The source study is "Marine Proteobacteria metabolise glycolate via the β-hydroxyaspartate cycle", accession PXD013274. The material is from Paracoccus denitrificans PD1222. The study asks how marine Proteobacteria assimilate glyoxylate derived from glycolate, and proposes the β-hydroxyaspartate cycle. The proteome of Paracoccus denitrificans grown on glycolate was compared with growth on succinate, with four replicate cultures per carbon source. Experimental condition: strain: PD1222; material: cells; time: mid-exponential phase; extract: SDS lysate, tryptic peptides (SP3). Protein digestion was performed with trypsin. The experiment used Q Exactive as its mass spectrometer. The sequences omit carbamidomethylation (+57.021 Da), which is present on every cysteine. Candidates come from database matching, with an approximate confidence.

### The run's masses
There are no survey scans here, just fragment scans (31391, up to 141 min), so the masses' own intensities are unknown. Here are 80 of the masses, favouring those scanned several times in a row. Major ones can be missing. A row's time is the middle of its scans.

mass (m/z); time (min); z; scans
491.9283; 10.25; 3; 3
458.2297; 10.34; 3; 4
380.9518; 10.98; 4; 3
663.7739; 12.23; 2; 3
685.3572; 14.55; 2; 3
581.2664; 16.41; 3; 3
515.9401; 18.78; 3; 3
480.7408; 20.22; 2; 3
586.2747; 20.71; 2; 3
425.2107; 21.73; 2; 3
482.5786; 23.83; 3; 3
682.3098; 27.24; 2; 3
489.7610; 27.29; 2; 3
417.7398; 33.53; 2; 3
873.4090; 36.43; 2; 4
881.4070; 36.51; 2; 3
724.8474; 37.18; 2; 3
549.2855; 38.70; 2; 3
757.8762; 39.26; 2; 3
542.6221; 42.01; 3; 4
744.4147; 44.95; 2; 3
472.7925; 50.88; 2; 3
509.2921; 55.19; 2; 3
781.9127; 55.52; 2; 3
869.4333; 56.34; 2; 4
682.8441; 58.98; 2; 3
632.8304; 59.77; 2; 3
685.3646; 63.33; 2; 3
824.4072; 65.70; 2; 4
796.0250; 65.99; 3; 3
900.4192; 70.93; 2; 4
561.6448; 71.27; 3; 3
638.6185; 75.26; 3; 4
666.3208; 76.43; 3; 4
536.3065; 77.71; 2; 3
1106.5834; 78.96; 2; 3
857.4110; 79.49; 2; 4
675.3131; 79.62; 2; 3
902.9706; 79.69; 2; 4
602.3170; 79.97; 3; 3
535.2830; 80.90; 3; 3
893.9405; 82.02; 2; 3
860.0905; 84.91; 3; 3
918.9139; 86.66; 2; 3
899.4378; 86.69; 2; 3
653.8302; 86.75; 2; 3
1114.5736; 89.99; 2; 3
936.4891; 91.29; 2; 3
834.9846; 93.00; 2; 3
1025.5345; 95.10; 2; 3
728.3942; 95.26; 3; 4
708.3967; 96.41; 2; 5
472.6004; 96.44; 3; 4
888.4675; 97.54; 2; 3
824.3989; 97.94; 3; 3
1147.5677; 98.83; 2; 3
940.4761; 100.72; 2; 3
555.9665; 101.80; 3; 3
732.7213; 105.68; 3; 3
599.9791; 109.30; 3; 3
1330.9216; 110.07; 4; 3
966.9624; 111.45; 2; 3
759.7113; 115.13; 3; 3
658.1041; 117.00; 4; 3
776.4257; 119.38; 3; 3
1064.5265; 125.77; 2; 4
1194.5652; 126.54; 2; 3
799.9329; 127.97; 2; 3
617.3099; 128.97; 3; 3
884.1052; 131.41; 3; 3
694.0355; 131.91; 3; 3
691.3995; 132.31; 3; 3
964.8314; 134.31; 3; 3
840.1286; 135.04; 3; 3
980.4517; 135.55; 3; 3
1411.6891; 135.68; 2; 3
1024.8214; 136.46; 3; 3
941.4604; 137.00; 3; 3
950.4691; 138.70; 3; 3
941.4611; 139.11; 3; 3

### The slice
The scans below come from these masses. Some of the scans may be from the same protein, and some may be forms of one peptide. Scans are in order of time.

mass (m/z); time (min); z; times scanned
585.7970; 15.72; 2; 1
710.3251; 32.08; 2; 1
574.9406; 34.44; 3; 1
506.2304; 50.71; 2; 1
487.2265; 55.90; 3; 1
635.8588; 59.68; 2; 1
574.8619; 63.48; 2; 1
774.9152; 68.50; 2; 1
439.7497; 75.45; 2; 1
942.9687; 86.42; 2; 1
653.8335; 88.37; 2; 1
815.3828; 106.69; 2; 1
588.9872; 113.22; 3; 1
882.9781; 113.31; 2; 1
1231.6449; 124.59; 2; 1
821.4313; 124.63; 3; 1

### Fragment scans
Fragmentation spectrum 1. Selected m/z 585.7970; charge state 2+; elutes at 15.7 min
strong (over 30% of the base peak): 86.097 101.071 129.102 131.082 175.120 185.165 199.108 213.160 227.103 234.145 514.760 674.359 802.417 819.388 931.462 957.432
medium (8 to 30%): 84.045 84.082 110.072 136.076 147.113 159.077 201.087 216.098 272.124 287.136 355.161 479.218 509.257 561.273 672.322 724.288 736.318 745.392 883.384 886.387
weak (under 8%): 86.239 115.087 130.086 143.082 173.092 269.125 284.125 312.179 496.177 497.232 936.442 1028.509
Proposed peptides: {"AAPEGALSNGQR": "almost certain"}
Peaks accounted for:
84.045 → immonium E-H2O
86.097 → immonium L/I
101.071 → immonium Q
115.087 → a2
143.082 → b2
175.120 → y1
284.125 → int. PEG
355.161 → int. APEG
479.218 → b6-H2O
497.232 → b6
514.760 → y10²⁺
561.273 → y5
674.359 → y6
745.392 → y7
802.417 → y8
931.462 → y9
1028.509 → y10

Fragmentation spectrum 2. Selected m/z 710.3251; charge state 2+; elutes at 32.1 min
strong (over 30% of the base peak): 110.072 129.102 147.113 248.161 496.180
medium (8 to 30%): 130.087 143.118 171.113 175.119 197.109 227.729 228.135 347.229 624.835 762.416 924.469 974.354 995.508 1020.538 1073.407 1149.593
Proposed peptides: {"GDDHASFDEVVTK": "almost certain"}
Peaks accounted for:
110.072 → immonium H
129.102 → y1-H2O
130.087 → y1-NH3
147.113 → y1
248.161 → y2
347.229 → y3
496.180 → b5
924.469 → y8
974.354 → b9
995.508 → y9
1073.407 → b10

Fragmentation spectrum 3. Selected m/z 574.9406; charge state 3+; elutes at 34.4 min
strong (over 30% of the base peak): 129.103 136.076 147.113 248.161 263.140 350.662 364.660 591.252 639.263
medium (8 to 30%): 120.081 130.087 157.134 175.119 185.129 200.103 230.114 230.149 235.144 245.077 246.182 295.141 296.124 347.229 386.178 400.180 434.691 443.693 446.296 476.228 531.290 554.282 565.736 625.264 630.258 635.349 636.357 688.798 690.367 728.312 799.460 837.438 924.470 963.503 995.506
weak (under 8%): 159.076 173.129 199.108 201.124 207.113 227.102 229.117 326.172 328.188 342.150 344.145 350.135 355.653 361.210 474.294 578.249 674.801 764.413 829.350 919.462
Compared with scan 2, the neutral mass is about 303.16 Da heavier. Shared peaks include scan 2's y1, y2, y3, y8 and y9.
Proposed peptides: {"FRGDDHASFDEVVTK": "almost certain"}
Peaks accounted for:
120.081 → immonium F
129.103 → y1-H2O
130.087 → y1-NH3
147.113 → y1
159.076 → int. AS
173.129 → int. VT-CO
201.124 → int. VT
229.117 → int. EV
230.149 → y2-H2O
245.077 → int. DE
248.161 → y2
328.188 → int. EVV
344.145 → int. DEV
347.229 → y3
350.135 → int. SFD
355.653 → b6-H2O²⁺
364.660 → b6²⁺
400.180 → b7²⁺
434.691 → b8-H2O²⁺
443.693 → b8²⁺
446.296 → y4
476.228 → b4
565.736 → b10-H2O²⁺
591.252 → b5
630.258 → b11-H2O²⁺
639.263 → b11²⁺
688.798 → b12²⁺
690.367 → y6
728.312 → b6
837.438 → y7
924.470 → y8
995.506 → y9

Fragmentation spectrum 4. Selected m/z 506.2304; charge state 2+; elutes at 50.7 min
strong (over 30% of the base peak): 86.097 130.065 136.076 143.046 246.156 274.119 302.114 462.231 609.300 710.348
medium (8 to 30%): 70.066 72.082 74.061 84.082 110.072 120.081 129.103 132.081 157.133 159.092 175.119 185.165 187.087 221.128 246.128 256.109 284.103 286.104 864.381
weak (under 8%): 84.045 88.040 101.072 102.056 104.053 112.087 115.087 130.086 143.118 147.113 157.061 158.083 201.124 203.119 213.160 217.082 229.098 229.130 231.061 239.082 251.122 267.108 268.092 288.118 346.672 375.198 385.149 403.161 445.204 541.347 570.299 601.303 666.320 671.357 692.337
Proposed peptides: {"DWTFSEAR": "almost certain"}
Peaks accounted for:
74.061 → immonium T
84.045 → immonium E-H2O
88.040 → a1
102.056 → immonium E
112.087 → immonium R-NH3
120.081 → immonium F
159.092 → immonium W
175.119 → y1
217.082 → int. SE
229.130 → y2-NH3
246.156 → y2
274.119 → a2
284.103 → b2-H2O
288.118 → int. SEA
302.114 → b2
346.672 → y6-H2O²⁺
375.198 → y3
385.149 → b3-H2O
403.161 → b3
445.204 → y4-NH3
462.231 → y4
609.300 → y5
692.337 → y6-H2O
710.348 → y6

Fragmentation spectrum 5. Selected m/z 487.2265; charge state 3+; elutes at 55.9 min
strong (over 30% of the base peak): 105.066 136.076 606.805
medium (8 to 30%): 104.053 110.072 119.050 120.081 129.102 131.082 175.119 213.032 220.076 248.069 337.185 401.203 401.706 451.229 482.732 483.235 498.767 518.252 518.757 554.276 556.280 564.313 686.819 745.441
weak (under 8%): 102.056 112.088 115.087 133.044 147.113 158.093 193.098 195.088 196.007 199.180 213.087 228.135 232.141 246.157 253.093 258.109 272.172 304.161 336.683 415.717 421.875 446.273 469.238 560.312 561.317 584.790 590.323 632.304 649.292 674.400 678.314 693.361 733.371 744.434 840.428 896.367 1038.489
Proposed peptides: {"SCTDRFEIFER": "almost certain"}
Peaks accounted for:
102.056 → immonium E
112.088 → immonium R-NH3
120.081 → immonium F
133.044 → immonium C(cam)
158.093 → y1-NH3
175.119 → y1
220.076 → a2
248.069 → b2
304.161 → y2
451.229 → y3
498.767 → y7²⁺
556.280 → y8²⁺
564.313 → y4
606.805 → y9²⁺
678.314 → y10-NH3²⁺
686.819 → y10²⁺
693.361 → y5
840.428 → y6

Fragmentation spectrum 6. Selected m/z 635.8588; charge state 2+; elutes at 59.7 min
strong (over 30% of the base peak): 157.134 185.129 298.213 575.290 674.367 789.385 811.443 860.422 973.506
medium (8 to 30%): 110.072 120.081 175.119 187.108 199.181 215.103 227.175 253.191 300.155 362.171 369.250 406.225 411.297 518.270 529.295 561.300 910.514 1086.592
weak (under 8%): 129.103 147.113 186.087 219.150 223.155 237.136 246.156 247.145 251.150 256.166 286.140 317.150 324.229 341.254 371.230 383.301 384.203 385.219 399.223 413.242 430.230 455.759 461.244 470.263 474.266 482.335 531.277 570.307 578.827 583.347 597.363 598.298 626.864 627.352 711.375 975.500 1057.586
Proposed peptides: {"AILLADVGGTNAR": "almost certain"}
Peaks accounted for:
157.134 → a2
175.119 → y1
185.129 → b2
186.087 → int. NA
199.181 → int. IL-CO
227.175 → int. IL
246.156 → y2
286.140 → int. ADV
298.213 → b3
300.155 → int. LAD
383.301 → a4
399.223 → int. LADV
411.297 → b4
413.242 → int. LLAD
461.244 → y4
482.335 → b5
518.270 → y5
575.290 → y6
597.363 → b6
627.352 → p-NH3²⁺
789.385 → y8
860.422 → y9
973.506 → y10
1086.592 → y11
Probably co-isolated: DVFVHISAVER [z=2] - b2 215.103, b3 362.171, y4 474.266, y5 561.300, b5 598.298, y7 811.443, y8 910.514, y9 1057.586

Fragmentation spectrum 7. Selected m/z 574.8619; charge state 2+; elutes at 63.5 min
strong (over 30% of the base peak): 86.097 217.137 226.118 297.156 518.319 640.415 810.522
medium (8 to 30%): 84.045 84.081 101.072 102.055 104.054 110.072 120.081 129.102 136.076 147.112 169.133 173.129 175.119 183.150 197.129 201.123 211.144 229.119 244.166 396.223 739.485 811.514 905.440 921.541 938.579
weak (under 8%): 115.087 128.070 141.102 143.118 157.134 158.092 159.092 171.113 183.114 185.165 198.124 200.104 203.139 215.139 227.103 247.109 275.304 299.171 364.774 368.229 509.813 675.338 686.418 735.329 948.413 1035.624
Proposed peptides: {"IPQAVPVGVIR": "almost certain"}
Peaks accounted for:
84.045 → immonium Q-NH3
86.097 → immonium L/I
101.072 → immonium Q
143.118 → int. AV-CO
158.092 → y1-NH3
169.133 → int. VP-CO
171.113 → int. AV
175.119 → y1
183.150 → a2
197.129 → int. VP
198.124 → int. PQ-CO
200.104 → int. QA
211.144 → b2
226.118 → int. PQ
297.156 → int. PQA
299.171 → int. QAV
396.223 → int. PQAV
509.813 → y10-NH3²⁺
518.319 → y10²⁺
640.415 → y6
739.485 → y7
810.522 → y8
938.579 → y9
1035.624 → y10

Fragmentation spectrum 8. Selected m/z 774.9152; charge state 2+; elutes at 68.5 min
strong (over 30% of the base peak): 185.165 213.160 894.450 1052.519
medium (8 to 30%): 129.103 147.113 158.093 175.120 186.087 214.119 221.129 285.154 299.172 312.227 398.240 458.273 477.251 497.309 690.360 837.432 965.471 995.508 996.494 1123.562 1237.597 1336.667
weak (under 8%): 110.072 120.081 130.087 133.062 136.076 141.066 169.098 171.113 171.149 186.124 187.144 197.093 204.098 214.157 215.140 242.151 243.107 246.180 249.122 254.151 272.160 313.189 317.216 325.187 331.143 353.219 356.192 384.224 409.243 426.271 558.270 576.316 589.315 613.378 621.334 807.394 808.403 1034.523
Proposed peptides: {"LVVNAGTGFNVCAVK": "almost certain"}
Peaks accounted for:
120.081 → immonium F
129.103 → y1-H2O
130.087 → y1-NH3
147.113 → y1
158.093 → int. NA-CO
171.113 → int. AV
185.165 → a2
186.087 → int. NA
186.124 → int. VN-CO
213.160 → b2
214.119 → int. VN
243.107 → int. NAG
246.180 → y2
285.154 → int. VNA
312.227 → b3
313.189 → int. VVN
317.216 → y3
331.143 → int. VCA
384.224 → int. VVNA
409.243 → b4-NH3
426.271 → b4
477.251 → y4
497.309 → b5
576.316 → y5
690.360 → y6
837.432 → y7
894.450 → y8
1052.519 → y10
1123.562 → y11
1237.597 → y12
1336.667 → y13

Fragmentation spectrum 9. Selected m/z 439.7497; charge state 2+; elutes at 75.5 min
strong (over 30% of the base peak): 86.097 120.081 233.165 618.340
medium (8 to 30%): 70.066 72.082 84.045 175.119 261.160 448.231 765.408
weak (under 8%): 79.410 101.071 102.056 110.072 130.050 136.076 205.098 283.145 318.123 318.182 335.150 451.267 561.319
Proposed peptides: {"LFGLLCR": "almost certain"}
Peaks accounted for:
86.097 → immonium L/I
120.081 → immonium F
175.119 → y1
205.098 → int. FG
233.165 → a2
261.160 → b2
318.123 → y2-NH3
318.182 → b3
335.150 → y2
448.231 → y3
561.319 → y4
618.340 → y5
765.408 → y6

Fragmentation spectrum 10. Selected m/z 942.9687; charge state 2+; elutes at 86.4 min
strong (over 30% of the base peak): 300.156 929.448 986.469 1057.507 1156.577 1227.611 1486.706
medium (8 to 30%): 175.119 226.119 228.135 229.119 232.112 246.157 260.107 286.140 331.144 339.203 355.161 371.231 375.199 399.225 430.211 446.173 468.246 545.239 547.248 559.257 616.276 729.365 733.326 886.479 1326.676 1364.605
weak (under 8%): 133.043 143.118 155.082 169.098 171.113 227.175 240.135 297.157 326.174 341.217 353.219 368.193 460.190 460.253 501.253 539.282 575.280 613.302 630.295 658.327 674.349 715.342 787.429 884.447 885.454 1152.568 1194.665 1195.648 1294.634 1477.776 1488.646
Proposed peptides: {"IDAVCVAVAGPVWGDEAR": "almost certain"}
Peaks accounted for:
133.043 → immonium C(cam)
143.118 → int. AV-CO
155.082 → int. GP
171.113 → int. AV
175.119 → y1
226.119 → int. AGP
228.135 → int. VAG
229.119 → b2
232.112 → int. VC-CO
246.157 → y2
260.107 → int. VC
286.140 → int. DAV
300.156 → b3
331.144 → int. AVC
341.217 → int. VAVA
371.231 → a4
375.199 → y3
399.225 → b4
430.211 → int. AVCV
446.173 → int. DAVC
547.248 → y5
559.257 → b5
658.327 → b6
729.365 → b7
733.326 → y6
929.448 → y8
986.469 → y9
1057.507 → y10
1156.577 → y11
1227.611 → y12
1326.676 → y13
1486.706 → y14

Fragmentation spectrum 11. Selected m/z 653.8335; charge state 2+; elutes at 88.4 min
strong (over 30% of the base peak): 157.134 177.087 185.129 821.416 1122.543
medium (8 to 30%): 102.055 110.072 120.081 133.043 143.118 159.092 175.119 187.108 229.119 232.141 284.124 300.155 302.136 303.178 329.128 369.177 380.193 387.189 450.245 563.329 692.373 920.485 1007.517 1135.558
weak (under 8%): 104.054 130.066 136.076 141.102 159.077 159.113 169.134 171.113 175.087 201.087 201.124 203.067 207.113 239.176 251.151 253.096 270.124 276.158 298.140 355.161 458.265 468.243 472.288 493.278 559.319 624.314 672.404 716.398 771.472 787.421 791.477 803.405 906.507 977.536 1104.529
Proposed peptides: {"AIDSVEELFAGR": "almost certain"}
Peaks accounted for:
102.055 → immonium E
120.081 → immonium F
157.134 → a2
159.113 → int. SV-CO
175.119 → y1
185.129 → b2
187.108 → int. SV
201.124 → int. ID-CO
203.067 → int. DS
229.119 → int. ID
232.141 → y2
284.124 → int. DSV-H2O
300.155 → b3
302.136 → int. DSV
303.178 → y3
369.177 → b4-H2O
387.189 → b4
450.245 → y4
468.243 → b5-H2O
563.329 → y5
692.373 → y6
803.405 → y7-H2O
821.416 → y7
920.485 → y8
1007.517 → y9
1104.529 → y10-H2O
1122.543 → y10

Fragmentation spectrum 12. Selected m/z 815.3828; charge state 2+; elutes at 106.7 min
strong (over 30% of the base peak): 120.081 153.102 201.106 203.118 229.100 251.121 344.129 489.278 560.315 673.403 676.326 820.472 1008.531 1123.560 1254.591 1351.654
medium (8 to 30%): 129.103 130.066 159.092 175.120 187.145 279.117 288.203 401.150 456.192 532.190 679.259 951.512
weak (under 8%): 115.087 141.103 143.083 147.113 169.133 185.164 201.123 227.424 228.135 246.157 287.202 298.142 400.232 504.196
Proposed peptides: {"FMPMDGMFLAGSVAR": "almost certain"}
Peaks accounted for:
120.081 → immonium F
175.120 → y1
201.106 → int. MP-CO
229.100 → int. MP
246.157 → y2
251.121 → a2
279.117 → b2
344.129 → int. PMD
401.150 → int. PMDG
489.278 → y5
532.190 → int. PMDGM
560.315 → y6
673.403 → y7
676.326 → y13²⁺
679.259 → b6
820.472 → y8
951.512 → y9
1008.531 → y10
1123.560 → y11
1254.591 → y12
1351.654 → y13

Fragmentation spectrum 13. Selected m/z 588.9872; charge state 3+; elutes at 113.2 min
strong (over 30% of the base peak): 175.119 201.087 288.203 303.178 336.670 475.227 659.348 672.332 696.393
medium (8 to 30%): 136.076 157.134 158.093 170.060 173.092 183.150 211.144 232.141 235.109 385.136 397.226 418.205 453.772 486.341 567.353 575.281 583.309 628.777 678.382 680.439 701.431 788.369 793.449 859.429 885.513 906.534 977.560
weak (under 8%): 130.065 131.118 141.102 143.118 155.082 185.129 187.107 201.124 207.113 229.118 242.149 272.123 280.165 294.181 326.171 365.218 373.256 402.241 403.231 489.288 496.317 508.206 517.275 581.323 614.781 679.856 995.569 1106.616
Proposed peptides: {"LPLSVADPLAEALGDAGR": "almost certain"}
Peaks accounted for:
157.134 → int. LA-CO
158.093 → y1-NH3
173.092 → int. AE-CO
175.119 → y1
183.150 → a2
185.129 → int. LA
187.107 → int. SV
201.087 → int. AE
201.124 → int. LS
211.144 → b2
232.141 → y2
242.149 → int. ALG
272.123 → int. AEA
303.178 → y3
326.171 → int. DPL
418.205 → y4
475.227 → y5
583.309 → p-NH3³⁺
659.348 → y7
678.382 → b7-H2O
696.393 → b7
793.449 → b8
859.429 → y9
906.534 → b9
977.560 → b10
1106.616 → b11

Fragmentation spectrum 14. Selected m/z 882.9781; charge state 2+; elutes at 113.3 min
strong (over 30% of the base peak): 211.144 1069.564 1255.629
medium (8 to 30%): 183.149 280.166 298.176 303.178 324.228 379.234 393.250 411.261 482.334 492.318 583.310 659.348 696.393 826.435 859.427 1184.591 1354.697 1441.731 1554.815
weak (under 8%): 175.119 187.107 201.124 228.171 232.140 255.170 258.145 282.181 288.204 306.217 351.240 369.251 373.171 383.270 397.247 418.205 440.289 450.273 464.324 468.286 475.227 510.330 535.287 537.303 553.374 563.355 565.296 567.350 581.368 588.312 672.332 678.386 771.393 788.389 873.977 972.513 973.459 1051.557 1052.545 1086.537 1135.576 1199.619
The same neutral mass as scan 13, at another charge and at about the same time. Recurring here: that scan's b7, y1, y2, y3, y4, y5, y7 and y9.
Proposed peptides: {"LPLSVADPLAEALGDAGR": "almost certain"}
Peaks accounted for:
175.119 → y1
183.149 → a2
187.107 → int. SV
201.124 → int. LS
211.144 → b2
232.140 → y2
258.145 → int. SVA
280.166 → int. PLS-H2O
298.176 → int. PLS
303.178 → y3
306.217 → b3-H2O
324.228 → b3
373.171 → int. SVAD
393.250 → b4-H2O
397.247 → int. PLSV
411.261 → b4
418.205 → y4
468.286 → int. PLSVA
475.227 → y5
482.334 → a5
492.318 → b5-H2O
510.330 → b5
535.287 → y11²⁺
553.374 → a6
563.355 → b6-H2O
581.368 → b6
583.310 → int. PLSVAD
588.312 → y6
659.348 → y7
678.386 → b7-H2O
696.393 → b7
788.389 → y8
826.435 → y17²⁺
859.427 → y9
873.977 → p-H2O²⁺
972.513 → y10
1051.557 → y11-H2O
1052.545 → y11-NH3
1069.564 → y11
1184.591 → y12
1255.629 → y13
1354.697 → y14
1441.731 → y15
1554.815 → y16
Probably co-isolated: APLTALILSDVPGDDLR [z=2] - b3 282.181, y2 288.204, b6 567.350, y6 672.332, y9 973.459, y10 1086.537

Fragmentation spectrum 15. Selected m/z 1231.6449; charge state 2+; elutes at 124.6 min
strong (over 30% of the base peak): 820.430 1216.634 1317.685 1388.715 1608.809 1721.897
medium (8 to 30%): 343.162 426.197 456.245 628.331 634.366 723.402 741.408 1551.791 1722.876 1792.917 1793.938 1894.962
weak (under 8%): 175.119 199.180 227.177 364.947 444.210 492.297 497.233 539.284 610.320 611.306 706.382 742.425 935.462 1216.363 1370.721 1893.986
Proposed peptides: {"LINDLTALGYATPALDGEAAGFLR": "almost certain"}
Peaks accounted for:
175.119 → y1
199.180 → a2
227.177 → b2
343.162 → int. IND
444.210 → int. NDLT
456.245 → b4
492.297 → y4
634.366 → y6
723.402 → b7-H2O
741.408 → b7
820.430 → y8
935.462 → y9
1216.634 → y12
1317.685 → y13
1370.721 → y14-H2O
1388.715 → y14
1551.791 → y15
1608.809 → y16
1721.897 → y17
1792.917 → y18
1893.986 → y19

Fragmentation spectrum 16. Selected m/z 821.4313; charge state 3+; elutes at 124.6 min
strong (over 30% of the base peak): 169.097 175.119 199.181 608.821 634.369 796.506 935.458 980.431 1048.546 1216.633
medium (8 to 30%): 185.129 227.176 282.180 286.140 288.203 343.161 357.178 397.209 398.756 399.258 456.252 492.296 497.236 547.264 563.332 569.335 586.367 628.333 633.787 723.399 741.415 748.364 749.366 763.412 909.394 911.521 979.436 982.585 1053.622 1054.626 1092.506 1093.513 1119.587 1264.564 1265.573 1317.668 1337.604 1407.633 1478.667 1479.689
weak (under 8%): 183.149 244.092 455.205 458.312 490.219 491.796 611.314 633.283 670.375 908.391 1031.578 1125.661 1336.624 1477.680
The same neutral mass as scan 15, at another charge and at about the same time. Shared peaks include that scan's b2, b4, b7, y1, y4, y6, y9 and y12.
Proposed peptides: {"LINDLTALGYATPALDGEAAGFLR": "highly likely"}
Peaks accounted for:
169.097 → int. PA
175.119 → y1
185.129 → int. AL
199.181 → a2
227.176 → b2
282.180 → int. PAL
286.140 → int. LDG
288.203 → y2
343.161 → int. IND
357.178 → int. ALDG
397.209 → int. PALD
399.258 → int. LTAL
456.252 → b4
492.296 → y4
563.332 → y5
569.335 → b5
608.821 → y12²⁺
634.369 → y6
670.375 → b6
723.399 → b7-H2O
741.415 → b7
763.412 → y7
911.521 → b9
935.458 → y9
1048.546 → y10
1119.587 → y11
1216.633 → y12

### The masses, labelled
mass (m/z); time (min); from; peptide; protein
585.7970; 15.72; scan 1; AAPEGALSNGQR; Glucokinase (A1B5H3)
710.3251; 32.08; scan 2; GDDHASFDEVVTK; Glucokinase (A1B5H3)
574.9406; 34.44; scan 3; FRGDDHASFDEVVTK; Glucokinase (A1B5H3)
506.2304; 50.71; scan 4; DWTFSEAR; Glucokinase (A1B5H3)
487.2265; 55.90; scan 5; SCTDRFEIFER; Glucokinase (A1B5H3)
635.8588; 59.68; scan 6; AILLADVGGTNAR; Glucokinase (A1B5H3)
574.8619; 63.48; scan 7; IPQAVPVGVIR; Glucokinase (A1B5H3)
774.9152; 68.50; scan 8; LVVNAGTGFNVCAVK; Glucokinase (A1B5H3)
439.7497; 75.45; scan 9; LFGLLCR; Glucokinase (A1B5H3)
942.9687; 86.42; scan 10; IDAVCVAVAGPVWGDEAR; Glucokinase (A1B5H3)
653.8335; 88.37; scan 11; AIDSVEELFAGR; Glucokinase (A1B5H3)
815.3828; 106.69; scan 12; FMPMDGMFLAGSVAR; Glucokinase (A1B5H3)
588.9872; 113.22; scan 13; LPLSVADPLAEALGDAGR; Glucokinase (A1B5H3)
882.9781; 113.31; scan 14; LPLSVADPLAEALGDAGR; Glucokinase (A1B5H3)
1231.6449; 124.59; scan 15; LINDLTALGYATPALDGEAAGFLR; Glucokinase (A1B5H3)
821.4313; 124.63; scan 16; LINDLTALGYATPALDGEAAGFLR; Glucokinase (A1B5H3)

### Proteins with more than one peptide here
- Scans 1, 2, 3, 4, 5, 6, 7, 8, 9, 10, 11, 12, 13, 14, 15 and 16: 14 peptides of Glucokinase (Pden_2680, A1B5H3). These scans cover residues 2-14, 31-45, 55-72, 77-84, 96-146, 165-194, 235-241, 247-272 and 283-293 of its 307 residues.